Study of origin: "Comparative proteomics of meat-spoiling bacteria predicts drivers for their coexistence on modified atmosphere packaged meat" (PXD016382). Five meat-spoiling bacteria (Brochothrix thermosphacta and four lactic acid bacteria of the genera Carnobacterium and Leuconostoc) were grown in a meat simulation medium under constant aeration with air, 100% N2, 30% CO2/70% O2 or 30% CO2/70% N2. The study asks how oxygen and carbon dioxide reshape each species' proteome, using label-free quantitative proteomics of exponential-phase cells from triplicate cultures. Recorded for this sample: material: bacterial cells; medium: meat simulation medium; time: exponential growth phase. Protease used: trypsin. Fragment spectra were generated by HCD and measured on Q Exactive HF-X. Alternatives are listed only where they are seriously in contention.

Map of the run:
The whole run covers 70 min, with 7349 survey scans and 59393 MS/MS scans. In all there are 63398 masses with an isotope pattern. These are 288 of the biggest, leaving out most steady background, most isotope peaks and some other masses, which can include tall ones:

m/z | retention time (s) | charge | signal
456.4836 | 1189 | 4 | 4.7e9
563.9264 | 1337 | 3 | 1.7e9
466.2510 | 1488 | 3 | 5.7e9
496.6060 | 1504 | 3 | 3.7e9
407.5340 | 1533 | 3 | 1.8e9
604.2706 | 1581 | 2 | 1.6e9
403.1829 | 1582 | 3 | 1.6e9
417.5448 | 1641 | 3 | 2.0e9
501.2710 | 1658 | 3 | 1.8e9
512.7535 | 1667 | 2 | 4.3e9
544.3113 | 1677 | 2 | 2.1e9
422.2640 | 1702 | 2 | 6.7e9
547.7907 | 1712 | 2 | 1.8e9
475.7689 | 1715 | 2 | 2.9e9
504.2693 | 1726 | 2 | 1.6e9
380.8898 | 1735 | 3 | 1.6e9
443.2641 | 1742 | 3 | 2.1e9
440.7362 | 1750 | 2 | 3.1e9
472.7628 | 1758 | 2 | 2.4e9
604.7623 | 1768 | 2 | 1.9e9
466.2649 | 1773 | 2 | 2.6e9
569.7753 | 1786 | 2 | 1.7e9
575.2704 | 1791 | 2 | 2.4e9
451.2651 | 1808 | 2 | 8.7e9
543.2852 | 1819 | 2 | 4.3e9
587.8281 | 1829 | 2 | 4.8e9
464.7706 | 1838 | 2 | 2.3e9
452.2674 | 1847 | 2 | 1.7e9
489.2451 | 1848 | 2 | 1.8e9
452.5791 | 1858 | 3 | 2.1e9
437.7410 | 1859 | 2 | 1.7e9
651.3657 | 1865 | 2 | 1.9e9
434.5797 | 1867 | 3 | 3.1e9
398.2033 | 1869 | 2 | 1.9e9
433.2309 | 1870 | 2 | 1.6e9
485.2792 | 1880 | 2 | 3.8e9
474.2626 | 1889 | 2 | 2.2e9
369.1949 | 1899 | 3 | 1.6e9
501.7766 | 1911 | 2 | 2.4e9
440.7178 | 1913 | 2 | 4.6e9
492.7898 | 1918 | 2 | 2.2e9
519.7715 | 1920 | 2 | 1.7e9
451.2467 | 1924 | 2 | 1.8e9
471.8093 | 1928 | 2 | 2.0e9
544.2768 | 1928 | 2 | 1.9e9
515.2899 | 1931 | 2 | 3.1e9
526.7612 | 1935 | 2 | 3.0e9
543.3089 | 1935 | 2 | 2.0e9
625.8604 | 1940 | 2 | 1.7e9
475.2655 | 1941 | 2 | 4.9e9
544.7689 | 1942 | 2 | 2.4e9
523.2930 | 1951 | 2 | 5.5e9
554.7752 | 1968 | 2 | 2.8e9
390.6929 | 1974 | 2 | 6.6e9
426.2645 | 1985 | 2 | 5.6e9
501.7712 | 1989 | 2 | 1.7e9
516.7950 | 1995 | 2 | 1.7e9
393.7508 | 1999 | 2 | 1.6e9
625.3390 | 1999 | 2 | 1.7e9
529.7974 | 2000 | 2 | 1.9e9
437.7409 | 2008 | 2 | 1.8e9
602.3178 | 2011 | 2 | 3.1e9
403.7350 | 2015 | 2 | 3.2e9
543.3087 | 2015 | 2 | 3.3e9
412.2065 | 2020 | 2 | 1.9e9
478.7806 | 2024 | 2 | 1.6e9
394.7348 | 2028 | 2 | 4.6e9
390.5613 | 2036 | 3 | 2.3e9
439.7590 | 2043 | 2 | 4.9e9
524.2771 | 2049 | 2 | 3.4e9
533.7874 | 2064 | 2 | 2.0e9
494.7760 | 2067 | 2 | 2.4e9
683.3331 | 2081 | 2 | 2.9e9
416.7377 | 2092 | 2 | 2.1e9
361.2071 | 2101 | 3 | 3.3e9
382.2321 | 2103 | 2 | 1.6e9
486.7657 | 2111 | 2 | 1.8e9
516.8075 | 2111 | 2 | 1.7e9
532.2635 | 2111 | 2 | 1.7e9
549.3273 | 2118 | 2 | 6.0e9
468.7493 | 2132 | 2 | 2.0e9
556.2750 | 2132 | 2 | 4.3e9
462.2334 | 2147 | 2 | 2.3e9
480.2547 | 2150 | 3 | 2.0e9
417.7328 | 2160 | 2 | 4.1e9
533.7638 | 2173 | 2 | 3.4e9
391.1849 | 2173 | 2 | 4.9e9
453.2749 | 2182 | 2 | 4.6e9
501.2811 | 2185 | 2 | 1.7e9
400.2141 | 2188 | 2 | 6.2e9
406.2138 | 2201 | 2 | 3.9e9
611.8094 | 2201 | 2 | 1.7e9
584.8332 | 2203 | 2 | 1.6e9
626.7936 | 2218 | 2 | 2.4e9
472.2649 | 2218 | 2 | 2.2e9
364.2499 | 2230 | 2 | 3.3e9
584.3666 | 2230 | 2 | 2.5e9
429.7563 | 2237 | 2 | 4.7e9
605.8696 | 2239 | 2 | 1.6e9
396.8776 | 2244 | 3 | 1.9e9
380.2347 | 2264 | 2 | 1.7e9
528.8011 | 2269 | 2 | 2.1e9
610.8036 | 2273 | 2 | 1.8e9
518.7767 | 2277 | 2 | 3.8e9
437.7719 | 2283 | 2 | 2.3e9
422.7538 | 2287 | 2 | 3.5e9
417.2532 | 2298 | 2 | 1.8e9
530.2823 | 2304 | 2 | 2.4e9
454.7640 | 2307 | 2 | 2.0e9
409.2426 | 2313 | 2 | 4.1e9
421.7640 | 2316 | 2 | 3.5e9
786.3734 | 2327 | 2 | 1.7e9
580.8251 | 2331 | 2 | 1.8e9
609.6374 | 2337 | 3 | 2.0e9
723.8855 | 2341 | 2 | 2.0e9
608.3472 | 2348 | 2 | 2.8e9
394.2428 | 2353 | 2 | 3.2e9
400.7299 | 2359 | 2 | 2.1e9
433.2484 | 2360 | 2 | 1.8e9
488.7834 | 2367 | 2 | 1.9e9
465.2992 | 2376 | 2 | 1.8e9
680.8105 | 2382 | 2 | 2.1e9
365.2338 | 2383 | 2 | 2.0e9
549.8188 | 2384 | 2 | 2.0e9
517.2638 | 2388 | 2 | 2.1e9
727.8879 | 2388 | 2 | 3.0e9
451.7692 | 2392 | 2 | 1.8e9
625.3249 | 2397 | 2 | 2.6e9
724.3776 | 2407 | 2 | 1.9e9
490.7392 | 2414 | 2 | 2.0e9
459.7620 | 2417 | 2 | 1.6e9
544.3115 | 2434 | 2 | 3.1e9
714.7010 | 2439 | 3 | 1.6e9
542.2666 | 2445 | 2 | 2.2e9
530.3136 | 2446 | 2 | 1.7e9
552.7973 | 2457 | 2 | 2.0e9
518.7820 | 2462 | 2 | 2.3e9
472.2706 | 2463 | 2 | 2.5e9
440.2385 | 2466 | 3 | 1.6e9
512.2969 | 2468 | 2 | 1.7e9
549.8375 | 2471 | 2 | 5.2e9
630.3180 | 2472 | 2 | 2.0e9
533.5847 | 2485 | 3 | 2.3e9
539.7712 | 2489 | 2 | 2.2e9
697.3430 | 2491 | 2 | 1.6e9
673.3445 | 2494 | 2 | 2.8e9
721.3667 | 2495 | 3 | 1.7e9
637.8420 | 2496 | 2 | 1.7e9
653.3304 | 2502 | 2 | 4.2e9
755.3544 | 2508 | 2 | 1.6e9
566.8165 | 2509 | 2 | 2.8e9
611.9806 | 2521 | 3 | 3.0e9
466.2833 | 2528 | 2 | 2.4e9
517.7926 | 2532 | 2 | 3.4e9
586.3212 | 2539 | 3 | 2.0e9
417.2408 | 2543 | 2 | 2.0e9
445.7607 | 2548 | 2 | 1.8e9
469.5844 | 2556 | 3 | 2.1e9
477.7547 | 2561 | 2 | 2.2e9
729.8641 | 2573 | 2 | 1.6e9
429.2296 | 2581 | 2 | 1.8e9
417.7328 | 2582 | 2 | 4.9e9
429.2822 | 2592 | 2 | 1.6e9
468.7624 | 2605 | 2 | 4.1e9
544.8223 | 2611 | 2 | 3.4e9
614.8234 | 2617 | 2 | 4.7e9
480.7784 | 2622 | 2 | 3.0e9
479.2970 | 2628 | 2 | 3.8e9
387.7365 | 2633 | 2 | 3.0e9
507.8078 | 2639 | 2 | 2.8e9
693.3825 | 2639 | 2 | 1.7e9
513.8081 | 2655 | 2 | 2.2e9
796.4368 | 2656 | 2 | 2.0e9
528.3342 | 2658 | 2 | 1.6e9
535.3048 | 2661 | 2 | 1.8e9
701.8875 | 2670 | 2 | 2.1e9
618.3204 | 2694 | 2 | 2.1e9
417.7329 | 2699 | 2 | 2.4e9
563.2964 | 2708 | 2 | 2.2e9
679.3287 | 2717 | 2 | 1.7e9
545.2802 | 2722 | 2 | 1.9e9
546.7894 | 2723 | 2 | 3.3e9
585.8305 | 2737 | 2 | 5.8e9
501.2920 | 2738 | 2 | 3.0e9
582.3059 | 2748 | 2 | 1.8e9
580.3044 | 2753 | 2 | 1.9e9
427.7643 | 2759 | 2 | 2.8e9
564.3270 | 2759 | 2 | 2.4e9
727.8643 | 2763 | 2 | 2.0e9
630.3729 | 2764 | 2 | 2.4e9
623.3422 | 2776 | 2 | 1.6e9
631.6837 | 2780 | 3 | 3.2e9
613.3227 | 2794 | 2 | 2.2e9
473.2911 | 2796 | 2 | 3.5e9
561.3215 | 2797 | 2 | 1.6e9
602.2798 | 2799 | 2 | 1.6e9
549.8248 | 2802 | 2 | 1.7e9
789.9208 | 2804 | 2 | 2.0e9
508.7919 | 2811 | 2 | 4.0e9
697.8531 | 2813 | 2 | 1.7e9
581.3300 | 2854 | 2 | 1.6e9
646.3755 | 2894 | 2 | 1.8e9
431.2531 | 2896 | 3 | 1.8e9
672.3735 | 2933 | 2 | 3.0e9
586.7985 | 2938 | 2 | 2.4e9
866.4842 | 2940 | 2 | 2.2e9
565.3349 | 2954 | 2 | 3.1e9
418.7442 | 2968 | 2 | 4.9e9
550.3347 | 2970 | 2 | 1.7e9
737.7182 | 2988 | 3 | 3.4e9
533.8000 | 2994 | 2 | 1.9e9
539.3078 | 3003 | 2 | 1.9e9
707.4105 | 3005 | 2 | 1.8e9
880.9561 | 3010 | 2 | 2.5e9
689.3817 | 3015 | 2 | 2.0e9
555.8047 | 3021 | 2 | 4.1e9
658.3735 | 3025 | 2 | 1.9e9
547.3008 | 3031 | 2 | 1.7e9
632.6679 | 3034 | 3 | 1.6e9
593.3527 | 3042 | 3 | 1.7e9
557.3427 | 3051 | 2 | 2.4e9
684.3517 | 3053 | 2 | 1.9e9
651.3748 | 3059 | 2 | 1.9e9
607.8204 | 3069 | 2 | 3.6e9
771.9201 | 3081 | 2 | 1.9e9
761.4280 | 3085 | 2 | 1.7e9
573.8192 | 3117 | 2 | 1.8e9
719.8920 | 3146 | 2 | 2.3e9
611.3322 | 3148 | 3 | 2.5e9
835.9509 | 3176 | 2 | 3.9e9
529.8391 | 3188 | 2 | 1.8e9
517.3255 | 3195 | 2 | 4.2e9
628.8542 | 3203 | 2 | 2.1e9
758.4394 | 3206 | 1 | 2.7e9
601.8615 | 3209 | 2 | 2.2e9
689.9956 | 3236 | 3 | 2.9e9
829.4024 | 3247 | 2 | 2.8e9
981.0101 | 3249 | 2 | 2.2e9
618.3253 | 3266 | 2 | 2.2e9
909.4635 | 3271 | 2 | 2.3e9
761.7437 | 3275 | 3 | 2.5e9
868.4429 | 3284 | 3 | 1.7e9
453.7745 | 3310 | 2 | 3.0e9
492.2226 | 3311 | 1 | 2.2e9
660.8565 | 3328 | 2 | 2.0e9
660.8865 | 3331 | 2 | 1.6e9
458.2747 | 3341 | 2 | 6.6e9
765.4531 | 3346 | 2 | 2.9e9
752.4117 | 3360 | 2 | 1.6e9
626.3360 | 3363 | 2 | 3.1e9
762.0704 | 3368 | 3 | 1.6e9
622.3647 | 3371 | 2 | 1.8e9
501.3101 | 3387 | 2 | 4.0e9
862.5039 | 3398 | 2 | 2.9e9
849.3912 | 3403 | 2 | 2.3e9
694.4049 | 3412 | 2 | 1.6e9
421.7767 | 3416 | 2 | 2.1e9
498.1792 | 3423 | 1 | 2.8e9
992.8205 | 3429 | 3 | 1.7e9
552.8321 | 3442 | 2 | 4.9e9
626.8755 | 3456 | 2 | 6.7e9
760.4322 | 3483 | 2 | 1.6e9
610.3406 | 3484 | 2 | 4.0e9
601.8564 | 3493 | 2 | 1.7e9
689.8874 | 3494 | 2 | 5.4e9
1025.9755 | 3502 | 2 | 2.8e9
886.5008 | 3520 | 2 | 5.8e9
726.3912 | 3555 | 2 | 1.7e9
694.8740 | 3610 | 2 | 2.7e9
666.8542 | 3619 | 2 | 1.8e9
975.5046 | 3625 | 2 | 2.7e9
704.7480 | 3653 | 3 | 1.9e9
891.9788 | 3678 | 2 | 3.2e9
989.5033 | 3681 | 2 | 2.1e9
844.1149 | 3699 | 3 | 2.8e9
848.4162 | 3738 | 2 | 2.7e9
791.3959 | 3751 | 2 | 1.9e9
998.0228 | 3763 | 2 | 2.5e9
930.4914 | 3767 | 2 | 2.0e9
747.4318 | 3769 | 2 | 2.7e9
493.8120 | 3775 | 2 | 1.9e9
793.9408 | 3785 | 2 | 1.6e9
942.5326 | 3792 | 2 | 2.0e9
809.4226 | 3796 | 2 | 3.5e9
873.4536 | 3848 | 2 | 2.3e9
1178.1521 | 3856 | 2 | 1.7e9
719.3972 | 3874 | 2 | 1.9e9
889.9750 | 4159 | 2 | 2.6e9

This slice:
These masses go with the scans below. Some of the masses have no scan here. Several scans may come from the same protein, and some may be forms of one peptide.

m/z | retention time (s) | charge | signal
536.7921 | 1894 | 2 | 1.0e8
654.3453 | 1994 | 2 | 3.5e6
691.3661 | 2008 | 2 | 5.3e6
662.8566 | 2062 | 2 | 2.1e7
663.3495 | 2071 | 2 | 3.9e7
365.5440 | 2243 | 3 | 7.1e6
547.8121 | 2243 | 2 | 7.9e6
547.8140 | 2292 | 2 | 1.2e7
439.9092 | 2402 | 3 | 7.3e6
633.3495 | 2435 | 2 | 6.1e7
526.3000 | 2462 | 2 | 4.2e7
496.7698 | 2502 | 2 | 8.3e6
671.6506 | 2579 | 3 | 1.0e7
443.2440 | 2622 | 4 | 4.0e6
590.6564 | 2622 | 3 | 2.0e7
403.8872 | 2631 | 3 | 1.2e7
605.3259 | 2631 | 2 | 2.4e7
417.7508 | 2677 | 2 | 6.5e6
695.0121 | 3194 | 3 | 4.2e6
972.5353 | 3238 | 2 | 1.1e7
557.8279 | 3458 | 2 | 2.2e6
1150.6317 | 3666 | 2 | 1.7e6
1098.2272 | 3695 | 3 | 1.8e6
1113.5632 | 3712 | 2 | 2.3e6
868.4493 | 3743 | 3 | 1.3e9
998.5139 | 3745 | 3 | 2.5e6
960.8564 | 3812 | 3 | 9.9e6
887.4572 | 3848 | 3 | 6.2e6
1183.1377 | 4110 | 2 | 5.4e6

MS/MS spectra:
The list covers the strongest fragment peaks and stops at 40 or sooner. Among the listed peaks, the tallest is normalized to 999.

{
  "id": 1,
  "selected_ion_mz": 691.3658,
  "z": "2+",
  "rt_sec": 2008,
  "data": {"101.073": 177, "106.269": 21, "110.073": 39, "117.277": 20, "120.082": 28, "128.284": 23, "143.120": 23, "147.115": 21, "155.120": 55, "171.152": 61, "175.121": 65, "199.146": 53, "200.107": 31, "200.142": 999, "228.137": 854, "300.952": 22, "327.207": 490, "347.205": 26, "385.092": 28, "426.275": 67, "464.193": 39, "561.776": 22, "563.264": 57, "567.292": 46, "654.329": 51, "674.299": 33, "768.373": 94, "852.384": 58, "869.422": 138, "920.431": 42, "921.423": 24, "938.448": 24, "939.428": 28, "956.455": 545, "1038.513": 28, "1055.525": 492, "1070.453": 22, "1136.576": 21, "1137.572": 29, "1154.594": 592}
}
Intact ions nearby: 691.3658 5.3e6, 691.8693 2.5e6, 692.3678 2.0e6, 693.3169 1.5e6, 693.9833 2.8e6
Peak labels: 175.121 is y1 +R, 347.205 is y3 +TA, 567.292 is y5 +GY, 654.329 is y6 +S, 768.373 is y7 +N, 869.422 is y8 +T, 956.455 is y9 +S, 1055.525 is y10 +V, 1154.594 is y11 +V, 228.137 is b2 +(cam)-AV, 327.207 is b3 +V, 426.275 is b4 +V, 1136.576 is b11, 938.448 is y9-H2O, 939.428 is y9-NH3, 1137.572 is y11-NH3, 101.073 is a1, 200.142 is a2, 171.152 is VV-CO internal, 199.146 is VV internal
Interpretation: (cam)-AVVVSTNSGYTAR, probability 70%

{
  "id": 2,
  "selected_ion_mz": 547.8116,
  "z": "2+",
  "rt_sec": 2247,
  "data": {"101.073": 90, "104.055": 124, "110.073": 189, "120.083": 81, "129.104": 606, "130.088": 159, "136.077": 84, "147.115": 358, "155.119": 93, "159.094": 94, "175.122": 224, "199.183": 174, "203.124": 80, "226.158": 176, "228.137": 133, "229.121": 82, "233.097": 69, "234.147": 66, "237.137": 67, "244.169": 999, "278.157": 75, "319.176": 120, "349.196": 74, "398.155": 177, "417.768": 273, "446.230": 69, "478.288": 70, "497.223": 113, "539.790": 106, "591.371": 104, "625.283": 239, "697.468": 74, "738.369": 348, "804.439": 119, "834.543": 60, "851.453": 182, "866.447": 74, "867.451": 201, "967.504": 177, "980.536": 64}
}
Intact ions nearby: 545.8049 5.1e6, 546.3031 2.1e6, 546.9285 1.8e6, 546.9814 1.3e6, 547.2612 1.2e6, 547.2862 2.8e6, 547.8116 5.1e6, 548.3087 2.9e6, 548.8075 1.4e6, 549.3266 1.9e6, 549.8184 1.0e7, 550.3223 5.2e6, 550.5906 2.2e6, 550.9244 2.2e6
Peak labels: 147.115 is y1 +K, 244.169 is y2 +P, 697.468 is y6, 417.768 is y7^2 +H, 398.155 is b3 +MEH, 497.223 is b4 +V, 625.283 is b5 +Q, 738.369 is b6 +I, 851.453 is b7 +I, 129.104 is y1-H2O, 130.088 is y1-NH3, 226.158 is y2-H2O, 233.097 is a2, 228.137 is VQ internal, 237.137 is HV internal, 101.073 is Q immonium, 104.055 is M immonium, 110.073 is H immonium
Interpretation: MEHVQIIPK, probability 99%

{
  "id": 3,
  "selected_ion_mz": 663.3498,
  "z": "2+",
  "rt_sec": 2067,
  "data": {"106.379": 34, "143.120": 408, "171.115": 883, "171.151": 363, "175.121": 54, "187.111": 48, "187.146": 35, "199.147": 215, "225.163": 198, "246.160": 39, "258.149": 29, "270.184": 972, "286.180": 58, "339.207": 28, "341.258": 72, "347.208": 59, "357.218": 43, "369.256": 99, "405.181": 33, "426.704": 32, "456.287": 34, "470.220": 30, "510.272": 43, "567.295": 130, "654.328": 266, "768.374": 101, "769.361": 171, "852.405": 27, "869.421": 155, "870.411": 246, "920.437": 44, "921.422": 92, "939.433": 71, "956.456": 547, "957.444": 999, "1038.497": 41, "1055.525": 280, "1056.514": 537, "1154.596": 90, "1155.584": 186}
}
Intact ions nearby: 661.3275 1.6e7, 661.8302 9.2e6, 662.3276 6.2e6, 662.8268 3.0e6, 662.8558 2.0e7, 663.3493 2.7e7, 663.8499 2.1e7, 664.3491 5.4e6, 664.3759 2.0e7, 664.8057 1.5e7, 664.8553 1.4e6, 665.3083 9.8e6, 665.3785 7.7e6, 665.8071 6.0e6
Peak labels: 175.121 is y1 +R, 246.160 is y2 +A, 347.208 is y3 +T, 510.272 is y4 +Y, 567.295 is y5 +G, 654.328 is y6 +S, 769.361 is y7 +N(deam), 870.411 is y8 +T, 957.444 is y9 +S, 1056.514 is y10 +V, 1155.584 is y11 +V, 171.115 is b2 +AV, 270.184 is b3 +V, 369.256 is b4 +V, 456.287 is b5 +S, 852.405 is y8-H2O, 426.704 is y8-H2O^2, 939.433 is y9-H2O, 470.220 is y9-H2O^2, 1038.497 is y10-H2O, 143.120 is a2, 341.258 is a4, 171.151 is VV-CO internal, 187.111 is VS internal, 199.147 is VV internal, 286.180 is VVS internal
Interpretation: AVVVSTN(deam)SGYTAR, probability 95%

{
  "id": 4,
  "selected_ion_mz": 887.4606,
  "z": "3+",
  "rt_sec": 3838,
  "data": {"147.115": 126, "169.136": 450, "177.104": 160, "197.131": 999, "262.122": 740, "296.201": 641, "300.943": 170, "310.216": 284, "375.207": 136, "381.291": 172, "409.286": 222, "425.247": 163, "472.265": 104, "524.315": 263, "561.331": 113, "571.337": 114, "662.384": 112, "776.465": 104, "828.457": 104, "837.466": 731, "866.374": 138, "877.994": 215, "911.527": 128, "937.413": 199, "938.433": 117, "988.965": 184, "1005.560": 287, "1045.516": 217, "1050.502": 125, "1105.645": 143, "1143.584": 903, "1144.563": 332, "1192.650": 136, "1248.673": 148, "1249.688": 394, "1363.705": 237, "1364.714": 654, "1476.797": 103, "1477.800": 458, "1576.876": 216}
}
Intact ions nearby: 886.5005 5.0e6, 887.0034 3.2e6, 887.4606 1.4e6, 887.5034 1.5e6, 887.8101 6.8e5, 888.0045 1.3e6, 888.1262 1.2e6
Peak labels: 938.433 is y16^2, 988.965 is y17^2 +T, 1045.516 is y18^2 +I, 1143.584 is y20^2 +PV, 262.122 is b2 +(cam)-FG, 375.207 is b3 +L, 472.265 is b4 +P, 571.337 is b5 +V, 1144.563 is b20^2, 177.104 is a1, 310.216 is LPV internal
Interpretation: (cam)-FGLPVITATQMLDSMEENPRPTR, probability 35%

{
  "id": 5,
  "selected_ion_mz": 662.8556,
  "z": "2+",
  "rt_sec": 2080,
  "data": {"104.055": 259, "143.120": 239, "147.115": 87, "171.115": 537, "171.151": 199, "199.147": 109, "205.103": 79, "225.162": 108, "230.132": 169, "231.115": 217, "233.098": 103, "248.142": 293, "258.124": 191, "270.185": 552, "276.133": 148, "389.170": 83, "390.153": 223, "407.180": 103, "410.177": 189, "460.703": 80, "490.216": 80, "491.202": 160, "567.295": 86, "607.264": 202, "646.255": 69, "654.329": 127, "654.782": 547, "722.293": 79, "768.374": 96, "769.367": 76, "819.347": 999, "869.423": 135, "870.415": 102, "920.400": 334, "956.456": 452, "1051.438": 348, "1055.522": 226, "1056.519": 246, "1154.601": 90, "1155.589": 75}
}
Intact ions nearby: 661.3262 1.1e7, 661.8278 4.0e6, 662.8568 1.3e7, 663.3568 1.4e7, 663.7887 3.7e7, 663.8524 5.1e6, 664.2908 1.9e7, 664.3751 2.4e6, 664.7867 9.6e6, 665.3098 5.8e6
Against scan 3, the neutral mass is about 0.99 Da lighter. The peaks in common include that scan's b2, b3, y5 and y6. Shifted by that mass: scan 3's y7 to 768.374, y8 to 869.423, y9 to 956.456, y10 to 1055.522, y11 to 1154.601.
Peak labels: 567.295 is y5, 654.329 is y6 +S, 768.374 is y7 +N, 869.423 is y8 +T, 956.456 is y9 +S, 1055.522 is y10 +V, 1154.601 is y11 +V, 171.115 is b2 +AV, 270.185 is b3 +V, 143.120 is a2, 1056.519 is y10 iso1
Interpretation: AVVVSTNSGYTAR, probability 99%

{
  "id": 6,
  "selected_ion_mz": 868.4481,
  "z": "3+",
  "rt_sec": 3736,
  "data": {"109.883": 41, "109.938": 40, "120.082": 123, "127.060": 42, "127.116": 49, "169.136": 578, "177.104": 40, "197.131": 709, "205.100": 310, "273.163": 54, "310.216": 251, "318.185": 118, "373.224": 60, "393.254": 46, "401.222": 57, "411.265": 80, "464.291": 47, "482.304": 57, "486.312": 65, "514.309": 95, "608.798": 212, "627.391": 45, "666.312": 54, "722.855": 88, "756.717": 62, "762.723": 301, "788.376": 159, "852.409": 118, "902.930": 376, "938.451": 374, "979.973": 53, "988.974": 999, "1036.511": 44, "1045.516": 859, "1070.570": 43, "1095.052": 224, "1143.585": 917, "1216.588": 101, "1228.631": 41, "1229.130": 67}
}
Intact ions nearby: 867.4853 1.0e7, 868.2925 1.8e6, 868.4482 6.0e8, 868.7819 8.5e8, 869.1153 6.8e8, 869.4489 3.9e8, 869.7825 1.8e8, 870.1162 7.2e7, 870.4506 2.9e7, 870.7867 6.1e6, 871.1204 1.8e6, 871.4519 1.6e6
Peak labels: 373.224 is y3 +PTR, 1216.588 is y10, 608.798 is y10^2, 666.312 is y11^2 +D, 722.855 is y12^2 +L, 788.376 is y13^2 +M, 852.409 is y14^2 +Q, 902.930 is y15^2 +T, 938.451 is y16^2 +A, 988.974 is y17^2 +T, 1045.516 is y18^2 +I, 1095.052 is y19^2 +V, 1143.585 is y20^2 +P, 762.723 is y20^3, 1228.631 is y22^2 +GL, 205.100 is b2 +FG, 318.185 is b3 +L, 514.309 is b5 +PV, 627.391 is b6 +I, 979.973 is y17-H2O^2, 1036.511 is y18-H2O^2, 177.104 is a2, 486.312 is a5, 169.136 is PV-CO internal, 197.131 is PV internal, 310.216 is LPV internal, 411.265 is PVIT internal, 482.304 is PVITA internal, 120.082 is F immonium, 1229.130 is y22^2 iso1
Interpretation: FGLPVITATQMLDSMEENPRPTR, probability 99%

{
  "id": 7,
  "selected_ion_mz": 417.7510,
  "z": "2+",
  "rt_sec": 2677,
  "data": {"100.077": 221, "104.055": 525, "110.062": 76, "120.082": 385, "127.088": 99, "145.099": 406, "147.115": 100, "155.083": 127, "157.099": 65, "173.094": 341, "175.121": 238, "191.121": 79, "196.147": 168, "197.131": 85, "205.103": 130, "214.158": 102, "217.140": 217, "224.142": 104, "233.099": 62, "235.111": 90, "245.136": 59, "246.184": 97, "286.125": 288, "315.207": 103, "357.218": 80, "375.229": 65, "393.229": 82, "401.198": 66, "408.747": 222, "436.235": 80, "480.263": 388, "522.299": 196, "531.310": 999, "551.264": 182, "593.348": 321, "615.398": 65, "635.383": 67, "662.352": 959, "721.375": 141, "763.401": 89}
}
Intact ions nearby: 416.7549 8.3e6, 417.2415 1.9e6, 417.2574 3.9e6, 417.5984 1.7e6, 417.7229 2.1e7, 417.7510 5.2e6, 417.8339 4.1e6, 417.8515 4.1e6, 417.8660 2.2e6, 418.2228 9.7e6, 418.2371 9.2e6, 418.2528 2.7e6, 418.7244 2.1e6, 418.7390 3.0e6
Peak labels: 175.121 is y1 +R, 393.229 is y3 +FA, 480.263 is y4 +S, 593.348 is y5 +I, 224.142 is b2-H2O, 214.158 is a2, 408.747 is precursor-H2O^2, 120.082 is F immonium
Interpretation: QLISFAR, probability 90%; alternatively QLLSFAR, probability 5%
The sequence fits with Ile and with Leu.

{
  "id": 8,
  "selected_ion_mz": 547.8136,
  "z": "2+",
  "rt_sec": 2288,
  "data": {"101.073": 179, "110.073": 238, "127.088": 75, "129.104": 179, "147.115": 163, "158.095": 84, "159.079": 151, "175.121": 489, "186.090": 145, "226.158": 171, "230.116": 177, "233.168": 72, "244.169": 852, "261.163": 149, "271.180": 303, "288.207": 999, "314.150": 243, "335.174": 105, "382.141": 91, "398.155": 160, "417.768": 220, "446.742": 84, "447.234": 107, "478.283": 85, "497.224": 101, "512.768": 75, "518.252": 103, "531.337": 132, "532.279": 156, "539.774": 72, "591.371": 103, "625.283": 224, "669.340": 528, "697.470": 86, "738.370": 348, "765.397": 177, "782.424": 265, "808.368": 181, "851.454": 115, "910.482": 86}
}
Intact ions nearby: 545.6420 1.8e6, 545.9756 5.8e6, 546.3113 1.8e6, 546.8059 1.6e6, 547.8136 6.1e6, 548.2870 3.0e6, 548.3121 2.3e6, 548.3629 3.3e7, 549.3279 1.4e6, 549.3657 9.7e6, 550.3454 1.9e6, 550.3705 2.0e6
Same precursor as scan 2. Shared peaks include that scan's b4, b5, b6, b7, y1, y2, y6 and y7^2.
Peak labels: 147.115 is y1 +K, 244.169 is y2 +P, 697.470 is y6, 417.768 is y7^2 +H, 398.155 is b3 +MEH, 497.224 is b4 +V, 625.283 is b5 +Q, 738.370 is b6 +I, 851.454 is b7 +I, 129.104 is y1-H2O, 226.158 is y2-H2O, 478.283 is HVQI internal, 101.073 is Q immonium, 110.073 is H immonium
Interpretation: MEHVQIIPK, probability 99%

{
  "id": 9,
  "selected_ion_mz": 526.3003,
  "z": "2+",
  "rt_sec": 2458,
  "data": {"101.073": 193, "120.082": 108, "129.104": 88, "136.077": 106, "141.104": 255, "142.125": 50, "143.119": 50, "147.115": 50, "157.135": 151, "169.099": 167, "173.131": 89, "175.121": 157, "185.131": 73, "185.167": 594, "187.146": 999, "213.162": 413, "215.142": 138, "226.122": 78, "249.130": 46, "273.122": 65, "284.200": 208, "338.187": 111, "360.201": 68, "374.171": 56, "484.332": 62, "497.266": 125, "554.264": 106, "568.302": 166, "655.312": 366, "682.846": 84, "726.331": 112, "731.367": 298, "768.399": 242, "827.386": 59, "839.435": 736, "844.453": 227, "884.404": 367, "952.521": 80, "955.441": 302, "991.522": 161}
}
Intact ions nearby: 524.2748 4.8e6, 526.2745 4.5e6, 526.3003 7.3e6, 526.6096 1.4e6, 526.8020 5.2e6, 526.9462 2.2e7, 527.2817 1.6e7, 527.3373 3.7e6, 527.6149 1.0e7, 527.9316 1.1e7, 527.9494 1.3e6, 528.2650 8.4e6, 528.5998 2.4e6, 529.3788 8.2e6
Peak labels: 175.121 is y1 +R, 554.264 is y4 +YSE, 655.312 is y5 +T, 768.399 is y6 +I, 839.435 is y7 +A, 952.521 is y8 +L, 213.162 is b2 +VL, 284.200 is b3 +A, 374.171 is y3-NH3, 185.167 is a2, 136.077 is Y immonium
Interpretation: VLAITYSER, probability 99%

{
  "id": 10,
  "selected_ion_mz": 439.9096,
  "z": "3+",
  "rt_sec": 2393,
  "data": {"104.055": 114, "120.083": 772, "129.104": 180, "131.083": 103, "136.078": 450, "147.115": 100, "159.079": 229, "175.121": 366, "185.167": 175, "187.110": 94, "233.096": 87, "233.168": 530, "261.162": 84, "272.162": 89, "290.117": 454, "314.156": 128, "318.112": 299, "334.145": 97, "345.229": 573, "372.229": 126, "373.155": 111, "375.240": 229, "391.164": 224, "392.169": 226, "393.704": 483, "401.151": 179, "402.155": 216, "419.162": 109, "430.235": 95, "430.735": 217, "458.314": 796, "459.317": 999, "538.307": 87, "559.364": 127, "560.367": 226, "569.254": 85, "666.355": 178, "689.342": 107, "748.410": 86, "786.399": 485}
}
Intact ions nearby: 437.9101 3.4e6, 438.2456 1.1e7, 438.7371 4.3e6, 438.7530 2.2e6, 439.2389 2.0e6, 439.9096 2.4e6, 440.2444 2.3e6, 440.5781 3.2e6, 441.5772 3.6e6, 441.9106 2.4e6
Peak labels: 147.115 is y1 +K, 689.342 is y6, 786.399 is y7 +P, 393.704 is y7^2, 261.162 is b2 +FI, 129.104 is y1-H2O, 233.168 is a2, 272.162 is ISA internal, 569.254 is PGNYH internal, 120.083 is F immonium, 136.078 is Y immonium
Interpretation: FISALPGNYHAK, probability 90%

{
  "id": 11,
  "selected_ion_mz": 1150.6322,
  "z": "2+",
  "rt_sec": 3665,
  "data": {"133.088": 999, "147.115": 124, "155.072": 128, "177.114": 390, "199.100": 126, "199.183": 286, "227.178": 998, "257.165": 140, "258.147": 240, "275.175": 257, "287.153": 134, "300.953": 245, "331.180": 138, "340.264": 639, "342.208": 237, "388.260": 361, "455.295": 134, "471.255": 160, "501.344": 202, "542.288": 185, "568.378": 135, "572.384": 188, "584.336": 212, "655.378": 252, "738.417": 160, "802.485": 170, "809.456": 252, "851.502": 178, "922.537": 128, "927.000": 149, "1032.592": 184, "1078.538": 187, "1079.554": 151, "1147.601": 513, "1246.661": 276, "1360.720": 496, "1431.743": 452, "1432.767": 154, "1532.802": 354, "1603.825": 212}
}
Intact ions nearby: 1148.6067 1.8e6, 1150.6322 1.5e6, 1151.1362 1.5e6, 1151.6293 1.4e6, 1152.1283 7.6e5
Peak labels: 147.115 is y1 +K, 275.175 is y2 +Q, 388.260 is y3 +I, 501.344 is y4 +L, 572.384 is y5 +A, 802.485 is y7 +TE, 1147.601 is y10 +DTE, 1246.661 is y11 +V, 1360.720 is y12 +N, 1431.743 is y13 +A, 1532.802 is y14 +T, 1603.825 is y15 +A, 227.178 is b2 +IL, 340.264 is b3 +I, 568.378 is b5 +LD, 257.165 is y2-H2O, 258.147 is y2-NH3, 851.502 is b8-H2O, 922.537 is b9-H2O, 199.183 is a2, 342.208 is ILD internal, 455.295 is LILD internal, 471.255 is ILDE internal
Interpretation: ILILDEATANVDTETEALIQK, probability 99%

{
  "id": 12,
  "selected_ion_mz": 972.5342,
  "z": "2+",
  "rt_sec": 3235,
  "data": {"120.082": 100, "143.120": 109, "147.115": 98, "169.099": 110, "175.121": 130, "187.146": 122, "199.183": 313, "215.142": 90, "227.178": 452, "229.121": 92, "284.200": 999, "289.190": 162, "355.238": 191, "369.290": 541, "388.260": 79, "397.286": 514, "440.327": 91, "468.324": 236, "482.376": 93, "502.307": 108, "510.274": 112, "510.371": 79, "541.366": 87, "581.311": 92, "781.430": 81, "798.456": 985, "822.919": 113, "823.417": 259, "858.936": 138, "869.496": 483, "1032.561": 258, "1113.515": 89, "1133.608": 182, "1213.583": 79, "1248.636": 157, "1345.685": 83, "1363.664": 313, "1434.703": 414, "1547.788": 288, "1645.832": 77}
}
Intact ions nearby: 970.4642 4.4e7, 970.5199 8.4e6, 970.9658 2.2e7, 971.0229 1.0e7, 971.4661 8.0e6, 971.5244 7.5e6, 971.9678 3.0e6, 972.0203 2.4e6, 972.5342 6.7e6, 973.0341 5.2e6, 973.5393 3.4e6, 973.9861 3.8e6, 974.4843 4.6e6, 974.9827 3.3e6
Peak labels: 147.115 is y1 +K, 289.190 is y3 +AA, 388.260 is y4 +V, 502.307 is y5 +N, 798.456 is y8 +PAQ, 869.496 is y9 +A, 1032.561 is y10 +Y, 1133.608 is y11 +T, 1248.636 is y12 +D, 1363.664 is y13 +D, 1434.703 is y14 +A, 1547.788 is y15 +L, 227.178 is b2 +IL, 284.200 is b3 +G, 397.286 is b4 +I, 510.371 is b5 +L, 781.430 is y8-NH3, 199.183 is a2, 369.290 is a4, 482.376 is a5, 169.099 is AP internal, 355.238 is GILA internal, 510.274 is PAQNV internal, 581.311 is PAQNVA internal
Interpretation: ILGILADDTYAPAQNVAAK, probability 99%

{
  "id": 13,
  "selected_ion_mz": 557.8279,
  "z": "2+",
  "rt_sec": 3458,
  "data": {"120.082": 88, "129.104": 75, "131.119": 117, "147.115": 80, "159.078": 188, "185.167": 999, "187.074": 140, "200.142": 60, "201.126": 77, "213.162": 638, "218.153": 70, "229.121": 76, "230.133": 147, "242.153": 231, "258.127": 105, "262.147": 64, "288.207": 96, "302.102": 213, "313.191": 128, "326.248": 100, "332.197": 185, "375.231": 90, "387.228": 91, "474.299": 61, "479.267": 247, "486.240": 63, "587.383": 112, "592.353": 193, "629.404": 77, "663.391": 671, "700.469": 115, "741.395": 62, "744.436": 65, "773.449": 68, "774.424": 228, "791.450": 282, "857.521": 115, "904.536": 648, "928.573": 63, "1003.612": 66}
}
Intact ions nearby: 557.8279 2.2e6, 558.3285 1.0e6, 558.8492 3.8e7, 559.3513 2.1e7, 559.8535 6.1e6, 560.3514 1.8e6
Peak labels: 147.115 is y1 +K, 375.231 is y3 +LD, 474.299 is y4 +V, 587.383 is y5 +L, 700.469 is y6 +I, 187.074 is b2 +DA, 302.102 is b3 +D, 129.104 is y1-H2O, 159.078 is a2
Interpretation: DADLILVLDK, probability 90%

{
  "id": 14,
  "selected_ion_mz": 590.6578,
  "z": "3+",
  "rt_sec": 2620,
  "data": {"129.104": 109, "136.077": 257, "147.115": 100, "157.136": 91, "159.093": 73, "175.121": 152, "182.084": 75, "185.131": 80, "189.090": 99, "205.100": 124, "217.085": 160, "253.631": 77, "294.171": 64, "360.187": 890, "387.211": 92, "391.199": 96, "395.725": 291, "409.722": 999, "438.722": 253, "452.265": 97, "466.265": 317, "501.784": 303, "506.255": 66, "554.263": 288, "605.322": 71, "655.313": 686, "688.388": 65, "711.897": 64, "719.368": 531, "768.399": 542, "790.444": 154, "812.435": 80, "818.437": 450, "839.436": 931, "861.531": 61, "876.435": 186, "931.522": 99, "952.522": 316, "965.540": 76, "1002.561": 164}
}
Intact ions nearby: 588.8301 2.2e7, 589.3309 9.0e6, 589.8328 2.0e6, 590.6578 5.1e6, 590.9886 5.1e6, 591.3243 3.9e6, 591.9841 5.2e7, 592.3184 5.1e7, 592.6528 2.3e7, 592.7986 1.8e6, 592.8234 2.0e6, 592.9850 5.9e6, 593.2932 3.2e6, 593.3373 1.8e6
Relative to scan 9, the neutral mass is about 718.37 Da heavier. The peaks in common include that scan's y1, y4, y5, y6, y7 and y8. Shifted by that mass: that scan's b2 to 931.522 (b8 here), b3 to 1002.561 (b9 here).
Peak labels: 175.121 is y1 +R, 391.199 is y3 +SE, 554.263 is y4 +Y, 655.313 is y5 +T, 768.399 is y6 +I, 839.436 is y7 +A, 952.522 is y8 +L, 294.171 is b2 +HR, 506.255 is b4 +PD, 253.631 is b4^2, 605.322 is b5 +V, 719.368 is b6 +N, 360.187 is b6^2, 818.437 is b7 +V, 409.722 is b7^2, 931.522 is b8 +L, 466.265 is b8^2, 1002.561 is b9 +A, 501.784 is b9^2, 790.444 is a7, 157.136 is LA-CO internal, 185.131 is LA internal, 189.090 is SE-CO internal, 217.085 is SE internal, 136.077 is Y immonium
Interpretation: HRPDVNVLAITYSER, probability 99%

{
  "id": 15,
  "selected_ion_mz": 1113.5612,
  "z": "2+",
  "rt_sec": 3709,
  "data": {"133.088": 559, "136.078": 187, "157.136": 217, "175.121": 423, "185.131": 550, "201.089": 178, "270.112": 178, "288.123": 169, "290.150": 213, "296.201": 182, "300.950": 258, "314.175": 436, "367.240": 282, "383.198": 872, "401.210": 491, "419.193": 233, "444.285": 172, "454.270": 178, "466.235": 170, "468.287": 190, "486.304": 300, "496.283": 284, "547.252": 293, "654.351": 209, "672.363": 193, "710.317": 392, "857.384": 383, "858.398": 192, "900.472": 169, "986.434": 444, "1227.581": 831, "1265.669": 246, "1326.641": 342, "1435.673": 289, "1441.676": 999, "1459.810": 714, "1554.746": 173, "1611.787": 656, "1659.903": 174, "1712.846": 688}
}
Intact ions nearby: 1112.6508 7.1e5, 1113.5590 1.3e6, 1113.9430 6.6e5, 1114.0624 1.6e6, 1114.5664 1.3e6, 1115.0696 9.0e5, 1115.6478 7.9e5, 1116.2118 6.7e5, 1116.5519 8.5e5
Peak labels: 175.121 is y1 +R, 290.150 is y2 +D, 419.193 is y3 +E, 547.252 is y4 +Q, 710.317 is y5 +Y, 857.384 is y6 +F, 986.434 is y7 +E, 1227.581 is y9 +IQ, 1326.641 is y10 +V, 1441.676 is y11 +D, 1554.746 is y12 +I, 1611.787 is y13 +G, 1712.846 is y14 +T, 185.131 is b2 +IA, 314.175 is b3 +E, 401.210 is b4 +S, 672.363 is b7 +ITG, 900.472 is b9 +ID, 383.198 is b4-H2O, 496.283 is b5-H2O, 654.351 is b7-H2O, 157.136 is a2, 201.089 is AE internal, 270.112 is AES-H2O internal, 288.123 is AES internal, 136.078 is Y immonium
Interpretation: IAESITGIDVIQEFYQEDR, probability 99%

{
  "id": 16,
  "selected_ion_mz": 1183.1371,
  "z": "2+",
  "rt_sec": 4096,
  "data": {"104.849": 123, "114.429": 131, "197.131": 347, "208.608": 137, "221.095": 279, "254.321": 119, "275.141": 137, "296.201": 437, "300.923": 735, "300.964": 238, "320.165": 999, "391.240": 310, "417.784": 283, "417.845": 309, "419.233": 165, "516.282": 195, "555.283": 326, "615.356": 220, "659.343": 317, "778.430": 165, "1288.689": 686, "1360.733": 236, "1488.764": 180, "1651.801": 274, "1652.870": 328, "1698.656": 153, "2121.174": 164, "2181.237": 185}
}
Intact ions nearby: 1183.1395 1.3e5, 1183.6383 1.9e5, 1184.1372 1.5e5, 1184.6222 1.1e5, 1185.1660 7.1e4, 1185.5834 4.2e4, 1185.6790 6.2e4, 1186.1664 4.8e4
Peak labels: 1288.689 is y12, 1488.764 is y14 +EA, 1651.801 is y15 +Y, 221.095 is b2 +YG, 320.165 is b3 +V, 419.233 is b4 +V, 516.282 is b5 +P, 615.356 is b6 +V, 391.240 is a4, 296.201 is VVP internal, 659.343 is PVVYEA internal
Interpretation: YGVVPVVYEAPSTIDEMIALAK, probability 90%

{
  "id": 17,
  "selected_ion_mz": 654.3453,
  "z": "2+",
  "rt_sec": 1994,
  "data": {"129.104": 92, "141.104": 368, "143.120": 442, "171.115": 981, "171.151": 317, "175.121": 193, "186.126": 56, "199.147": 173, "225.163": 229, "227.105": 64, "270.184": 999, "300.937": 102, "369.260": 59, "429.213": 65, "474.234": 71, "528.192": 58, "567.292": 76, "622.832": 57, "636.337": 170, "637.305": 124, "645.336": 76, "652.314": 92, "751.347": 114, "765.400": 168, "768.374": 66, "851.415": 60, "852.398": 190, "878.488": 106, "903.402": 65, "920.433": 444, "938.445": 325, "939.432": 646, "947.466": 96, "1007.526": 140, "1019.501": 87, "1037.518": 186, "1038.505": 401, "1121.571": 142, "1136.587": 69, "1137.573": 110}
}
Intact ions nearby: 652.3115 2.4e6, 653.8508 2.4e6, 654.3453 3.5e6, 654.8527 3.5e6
Peak labels: 175.121 is y1 +R, 567.292 is y5, 751.347 is y7 +N(-nh3)S, 852.398 is y8 +T, 939.432 is y9 +S, 1038.505 is y10 +V, 1137.573 is y11 +V, 171.115 is b2 +AV, 270.184 is b3 +V, 369.260 is b4 +V, 637.305 is y6-NH3, 636.337 is b7-H2O, 143.120 is a2, 645.336 is precursor-H2O^2, 171.151 is VV-CO internal, 199.147 is VV internal
Interpretation: AVVVSTN(-nh3)SGYTAR, probability 35%

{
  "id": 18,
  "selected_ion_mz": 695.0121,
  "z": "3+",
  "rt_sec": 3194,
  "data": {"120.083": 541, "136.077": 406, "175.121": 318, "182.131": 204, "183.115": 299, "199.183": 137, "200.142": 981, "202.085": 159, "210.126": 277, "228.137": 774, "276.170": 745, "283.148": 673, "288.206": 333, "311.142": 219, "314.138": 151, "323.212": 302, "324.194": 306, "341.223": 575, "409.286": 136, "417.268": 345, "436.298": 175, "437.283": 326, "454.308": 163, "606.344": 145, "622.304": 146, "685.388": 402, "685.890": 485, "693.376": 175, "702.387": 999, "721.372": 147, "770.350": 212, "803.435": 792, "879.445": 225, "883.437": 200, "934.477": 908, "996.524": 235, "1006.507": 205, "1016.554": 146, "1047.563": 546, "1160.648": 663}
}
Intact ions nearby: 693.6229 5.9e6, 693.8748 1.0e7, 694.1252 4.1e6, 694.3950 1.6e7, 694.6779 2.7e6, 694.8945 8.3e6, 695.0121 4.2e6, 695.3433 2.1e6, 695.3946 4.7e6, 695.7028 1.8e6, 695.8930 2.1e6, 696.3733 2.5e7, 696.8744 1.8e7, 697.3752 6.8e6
Peak labels: 175.121 is y1 +R, 288.206 is y2 +I, 770.350 is y6, 883.437 is y7 +I, 996.524 is y8 +L, 311.142 is b2 +FY, 283.148 is a2, 341.223 is NIL internal, 454.308 is NILI internal, 120.083 is F immonium, 136.077 is Y immonium
Interpretation: FYEFQSGNILIDDHDIR picked at isotope +1, probability 90%

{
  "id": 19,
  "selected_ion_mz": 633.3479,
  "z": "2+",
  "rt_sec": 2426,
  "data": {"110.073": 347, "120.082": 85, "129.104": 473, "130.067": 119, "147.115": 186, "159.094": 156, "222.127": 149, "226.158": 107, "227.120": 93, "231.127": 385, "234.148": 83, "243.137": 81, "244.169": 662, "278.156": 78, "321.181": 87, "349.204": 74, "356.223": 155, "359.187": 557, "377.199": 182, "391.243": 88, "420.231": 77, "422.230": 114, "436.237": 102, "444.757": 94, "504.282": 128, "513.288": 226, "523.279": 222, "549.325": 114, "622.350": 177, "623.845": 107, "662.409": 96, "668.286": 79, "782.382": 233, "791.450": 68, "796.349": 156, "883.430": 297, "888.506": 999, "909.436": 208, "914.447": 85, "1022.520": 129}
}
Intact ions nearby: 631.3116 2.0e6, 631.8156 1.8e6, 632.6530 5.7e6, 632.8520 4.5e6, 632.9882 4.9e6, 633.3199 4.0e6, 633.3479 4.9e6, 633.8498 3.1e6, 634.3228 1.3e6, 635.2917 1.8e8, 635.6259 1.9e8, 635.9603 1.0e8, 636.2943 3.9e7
Peak labels: 147.115 is y1 +K, 244.169 is y2 +P, 668.286 is b5, 796.349 is b6 +Q, 909.436 is b7 +I, 1022.520 is b8 +I, 129.104 is y1-H2O, 226.158 is y2-H2O, 110.073 is H immonium
Interpretation: NMEH(cam)VQIIPK, probability 45%; alternatively (cam)-NMEHVQIIPK, probability 15%; alternatively NM(cam)EHVQIIPK, probability 5%; alternatively NME(cam)HVQIIPK, probability 5%
These differ only in where the modification sits.

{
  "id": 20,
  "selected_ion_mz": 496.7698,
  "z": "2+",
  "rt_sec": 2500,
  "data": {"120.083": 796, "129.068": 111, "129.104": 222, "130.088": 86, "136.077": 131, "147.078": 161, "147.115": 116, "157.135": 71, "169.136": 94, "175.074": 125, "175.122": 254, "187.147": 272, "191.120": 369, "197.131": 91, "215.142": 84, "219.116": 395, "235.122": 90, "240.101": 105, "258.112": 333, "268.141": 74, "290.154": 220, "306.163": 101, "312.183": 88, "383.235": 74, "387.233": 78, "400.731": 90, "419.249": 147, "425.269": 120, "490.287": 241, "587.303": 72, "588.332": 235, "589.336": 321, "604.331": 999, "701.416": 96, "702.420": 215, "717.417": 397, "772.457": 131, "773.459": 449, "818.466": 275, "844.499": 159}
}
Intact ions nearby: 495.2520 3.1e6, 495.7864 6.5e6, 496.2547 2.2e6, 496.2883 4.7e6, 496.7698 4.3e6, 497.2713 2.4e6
Peak labels: 175.122 is y1 +R, 306.163 is y2 +M, 419.249 is y3 +L, 490.287 is y4 +A, 604.331 is y5 +N, 717.417 is y6 +I, 818.466 is y7 +T, 175.074 is b2 +SS, 587.303 is y5-NH3, 400.731 is y7-H2O^2, 258.112 is b3-H2O, 147.078 is a2
Interpretation: SSTINALMR, probability 99%
Likely co-fragmented peptide: FAALYLHR, charge 2, m/z 495.79; its peaks: 219.116 is b2, 290.154 is b3, 312.183 is y2, 425.269 is y3, 588.332 is y4, 701.416 is y5, 772.457 is y6

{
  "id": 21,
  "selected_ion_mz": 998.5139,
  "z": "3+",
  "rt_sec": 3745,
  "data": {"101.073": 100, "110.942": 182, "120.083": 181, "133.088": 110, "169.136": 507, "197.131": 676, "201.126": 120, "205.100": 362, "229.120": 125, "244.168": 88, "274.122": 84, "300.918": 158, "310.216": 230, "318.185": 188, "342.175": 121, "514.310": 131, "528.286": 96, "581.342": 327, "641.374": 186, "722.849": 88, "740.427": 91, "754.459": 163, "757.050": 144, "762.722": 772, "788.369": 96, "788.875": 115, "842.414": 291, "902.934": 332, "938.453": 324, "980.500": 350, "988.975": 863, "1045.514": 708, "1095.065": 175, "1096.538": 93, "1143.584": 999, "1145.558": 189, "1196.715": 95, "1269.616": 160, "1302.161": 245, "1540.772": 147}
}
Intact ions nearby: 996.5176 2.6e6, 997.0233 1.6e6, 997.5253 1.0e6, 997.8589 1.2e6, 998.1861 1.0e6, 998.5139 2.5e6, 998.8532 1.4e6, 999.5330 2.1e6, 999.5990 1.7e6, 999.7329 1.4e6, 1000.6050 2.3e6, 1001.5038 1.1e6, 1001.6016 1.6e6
Peak labels: 740.427 is y6, 722.849 is y12^2, 788.369 is y13^2 +M, 902.934 is y15^2 +TQ, 938.453 is y16^2 +A, 988.975 is y17^2 +T, 1045.514 is y18^2 +I, 1095.065 is y19^2 +V, 1143.584 is y20^2 +P, 1302.161 is y23^2 +FGL, 980.500 is y8-H2O, 169.136 is PV-CO internal, 197.131 is PV internal, 201.126 is LD-CO internal, 205.100 is FG internal, 229.120 is LD internal, 310.216 is LPV internal, 318.185 is FGL internal, 101.073 is Q immonium, 120.083 is F immonium, 788.875 is y13^2 iso1
Interpretation: M(ox)NKFGLPVITATQMLDSMEENPRPTR picked at isotope +1, probability 85%

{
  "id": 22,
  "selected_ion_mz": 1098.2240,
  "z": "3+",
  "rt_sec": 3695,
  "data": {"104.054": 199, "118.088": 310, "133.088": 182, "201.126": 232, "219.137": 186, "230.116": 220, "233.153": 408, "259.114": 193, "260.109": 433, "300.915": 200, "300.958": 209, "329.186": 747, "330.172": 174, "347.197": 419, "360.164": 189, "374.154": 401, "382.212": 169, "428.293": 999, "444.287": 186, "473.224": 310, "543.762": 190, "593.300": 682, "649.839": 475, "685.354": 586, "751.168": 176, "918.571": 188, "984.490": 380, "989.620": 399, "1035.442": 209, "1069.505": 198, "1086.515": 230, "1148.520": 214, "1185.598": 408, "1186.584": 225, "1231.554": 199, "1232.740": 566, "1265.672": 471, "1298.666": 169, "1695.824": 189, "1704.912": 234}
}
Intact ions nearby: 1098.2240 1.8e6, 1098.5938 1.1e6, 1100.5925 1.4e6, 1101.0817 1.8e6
Peak labels: 118.088 is y1 +V, 219.137 is y2 +T, 347.197 is y3 +Q, 1695.824 is y16, 1086.515 is b11, 1185.598 is b12 +V, 1298.666 is b13 +I, 201.126 is y2-H2O, 329.186 is y3-H2O, 330.172 is y3-NH3, 1069.505 is b11-NH3, 230.116 is a2, 360.164 is N(deam)MI internal, 104.054 is M immonium
Interpretation: EQGLANSGDTIVIAAGVPMSQSGTTN(deam)MITVQTV picked at isotope +1, probability 45%; alternatively EQGLANSGDTIVIAAGVPMSQ(deam)SGTTNMITVQTV picked at isotope +1, probability 10%; alternatively EQGLANSGDTIVIAAGVPMSQSGTTNMITVQTV picked at isotope +2, probability 5%
Deamidation and a 13C precursor both add about 1 Da.

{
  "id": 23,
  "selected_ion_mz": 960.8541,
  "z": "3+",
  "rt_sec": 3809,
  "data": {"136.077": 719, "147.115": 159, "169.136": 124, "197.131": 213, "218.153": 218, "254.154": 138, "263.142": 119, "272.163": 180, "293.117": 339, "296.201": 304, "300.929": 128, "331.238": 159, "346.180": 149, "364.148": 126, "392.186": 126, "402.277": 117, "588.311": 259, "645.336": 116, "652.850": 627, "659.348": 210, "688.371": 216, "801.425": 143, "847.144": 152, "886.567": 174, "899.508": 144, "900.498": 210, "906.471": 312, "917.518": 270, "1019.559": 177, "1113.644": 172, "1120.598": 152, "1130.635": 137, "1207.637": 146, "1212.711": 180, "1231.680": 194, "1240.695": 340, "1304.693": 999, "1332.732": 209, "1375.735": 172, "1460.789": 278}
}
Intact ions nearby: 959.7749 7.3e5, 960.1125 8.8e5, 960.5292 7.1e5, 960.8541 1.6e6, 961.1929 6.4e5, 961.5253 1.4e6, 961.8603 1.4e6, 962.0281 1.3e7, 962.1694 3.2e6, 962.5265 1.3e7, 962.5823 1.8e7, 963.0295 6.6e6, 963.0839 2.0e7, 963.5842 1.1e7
Peak labels: 147.115 is y1 +K, 218.153 is y2 +A, 331.238 is y3 +L, 402.277 is y4 +A, 906.471 is y8, 1019.559 is y9 +I, 1120.598 is y10 +T, 1207.637 is y11 +S, 1304.693 is y12 +P, 652.850 is y12^2, 1375.735 is y13 +A, 688.371 is y13^2, 272.163 is b3 +GLT, 917.518 is b9, 1113.644 is b11 +PV, 1212.711 is b12 +V, 1240.695 is y12-CH4SO, 254.154 is b3-H2O, 645.336 is b6-NH3, 801.425 is b8-NH3, 899.508 is b9-H2O, 900.498 is b9-NH3, 169.136 is VP-CO internal, 197.131 is VP internal, 263.142 is VY internal, 293.117 is YE internal, 296.201 is VVP internal, 392.186 is VYE internal, 588.311 is PVVYE internal, 659.348 is PVVYEA internal, 136.077 is Y immonium
Interpretation: GLTLNYGVVPVVYEAPSTIDEM(ox)IALAK picked at isotope +1, probability 99%

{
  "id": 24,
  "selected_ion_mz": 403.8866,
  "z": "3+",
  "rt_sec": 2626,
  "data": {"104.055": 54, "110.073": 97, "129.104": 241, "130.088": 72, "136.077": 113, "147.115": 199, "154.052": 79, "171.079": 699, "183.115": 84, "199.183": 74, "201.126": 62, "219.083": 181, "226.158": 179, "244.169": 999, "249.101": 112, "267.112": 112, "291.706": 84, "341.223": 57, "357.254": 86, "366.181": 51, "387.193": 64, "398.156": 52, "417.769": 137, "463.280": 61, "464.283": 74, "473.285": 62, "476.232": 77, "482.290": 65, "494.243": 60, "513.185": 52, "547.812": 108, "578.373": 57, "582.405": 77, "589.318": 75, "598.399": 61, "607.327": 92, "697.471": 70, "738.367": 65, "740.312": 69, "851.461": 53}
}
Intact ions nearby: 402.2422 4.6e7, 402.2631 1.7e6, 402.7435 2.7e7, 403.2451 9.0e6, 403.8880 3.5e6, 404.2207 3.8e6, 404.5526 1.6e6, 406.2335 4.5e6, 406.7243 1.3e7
Relative to scan 8, the neutral mass is about 115.03 Da heavier. Recurring here: scan 8's y1, y2, y6 and y7^2. Shifted by that mass: that scan's b3 to 513.185 (b4 here), b5 to 740.312 (b6 here).
Peak labels: 147.115 is y1 +K, 244.169 is y2 +P, 357.254 is y3 +I, 598.399 is y5 +QI, 697.471 is y6 +V, 417.769 is y7^2 +H, 482.290 is y8^2 +E, 547.812 is y9^2 +M, 513.185 is b4, 740.312 is b6 +VQ, 129.104 is y1-H2O, 130.088 is y1-NH3, 226.158 is y2-H2O, 473.285 is y8-H2O^2, 219.083 is a2, 249.101 is EH-H2O internal, 267.112 is EH internal, 341.223 is VQI internal, 366.181 is EHV internal, 398.156 is MEH internal, 494.243 is EHVQ internal, 104.055 is M immonium, 110.073 is H immonium
Interpretation: N(deam)MEHVQIIPK, probability 99%

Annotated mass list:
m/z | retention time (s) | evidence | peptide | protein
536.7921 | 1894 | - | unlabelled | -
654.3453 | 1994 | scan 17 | AVVVSTN(-nh3)SGYTAR (only a guess) | pyk, if the peptide is right
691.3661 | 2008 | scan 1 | (cam)-AVVVSTNSGYTAR (uncertain) | pyk, if the peptide is right
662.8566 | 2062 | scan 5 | AVVVSTNSGYTAR | pyk
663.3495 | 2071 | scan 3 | AVVVSTN(deam)SGYTAR | pyk
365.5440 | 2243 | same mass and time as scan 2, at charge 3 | MEHVQIIPK | pyk
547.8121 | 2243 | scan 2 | MEHVQIIPK | pyk
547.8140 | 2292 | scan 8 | MEHVQIIPK | pyk
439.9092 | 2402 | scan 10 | FISALPGNYHAK | ABC transporter, ATP-binding/permease protein (A0ABM9V7K4)
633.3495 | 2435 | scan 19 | NMEH(cam)VQIIPK (only a guess) | pyk, if the peptide is right
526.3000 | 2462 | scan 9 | VLAITYSER | pyk
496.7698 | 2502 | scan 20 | SSTINALMR | ABC transporter, ATP-binding/permease protein (A0ABM9V7K4)
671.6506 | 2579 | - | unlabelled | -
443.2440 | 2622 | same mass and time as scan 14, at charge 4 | HRPDVNVLAITYSER | pyk
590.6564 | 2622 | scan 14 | HRPDVNVLAITYSER | pyk
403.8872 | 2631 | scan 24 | N(deam)MEHVQIIPK | pyk
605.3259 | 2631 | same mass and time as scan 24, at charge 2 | N(deam)MEHVQIIPK | pyk
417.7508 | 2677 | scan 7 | QLISFAR | ABC transporter, ATP-binding/permease protein (A0ABM9V7K4)
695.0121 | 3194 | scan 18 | FYEFQSGNILIDDHDIR picked at isotope +1 | ABC transporter, ATP-binding/permease protein (A0ABM9V7K4)
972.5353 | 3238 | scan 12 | ILGILADDTYAPAQNVAAK | ABC transporter, ATP-binding/permease protein (A0ABM9V7K4)
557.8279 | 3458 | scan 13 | DADLILVLDK | ABC transporter, ATP-binding/permease protein (A0ABM9V7K4)
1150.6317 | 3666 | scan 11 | ILILDEATANVDTETEALIQK | ABC transporter, ATP-binding/permease protein (A0ABM9V7K4)
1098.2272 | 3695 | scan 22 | EQGLANSGDTIVIAAGVPMSQSGTTN(deam)MITVQTV picked at isotope +1 (only a guess) | pyk, if the peptide is right
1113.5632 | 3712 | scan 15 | IAESITGIDVIQEFYQEDR | ABC transporter, ATP-binding/permease protein (A0ABM9V7K4)
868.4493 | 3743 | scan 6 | FGLPVITATQMLDSMEENPRPTR | pyk
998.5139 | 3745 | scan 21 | M(ox)NKFGLPVITATQMLDSMEENPRPTR picked at isotope +1 | pyk
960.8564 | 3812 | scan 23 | GLTLNYGVVPVVYEAPSTIDEM(ox)IALAK picked at isotope +1 | pyk
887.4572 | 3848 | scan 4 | (cam)-FGLPVITATQMLDSMEENPRPTR (only a guess) | pyk, if the peptide is right
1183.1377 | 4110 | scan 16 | YGVVPVVYEAPSTIDEMIALAK | pyk

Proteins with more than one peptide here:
- Scans 2, 3, 5, 6, 8, 9, 14, 16, 21, 23 and 24: 9 peptides of Pyruvate kinase (pyk, A0A9Q3SY73). These scans cover residues 212-221, 268-293, 375-387, 392-406 and 410-436 of its 473 residues. Scans 1, 4, 17, 19 and 22 may belong here too.
- Scans 7, 10, 11, 12, 13, 15, 18 and 20: 8 peptides of ABC transporter, ATP-binding/permease protein (C122C_1644, A0ABM9V7K4). These scans cover residues 218-236, 330-348, 396-421, 474-485, 499-505, 513-533 and 556-565 of its 598 residues.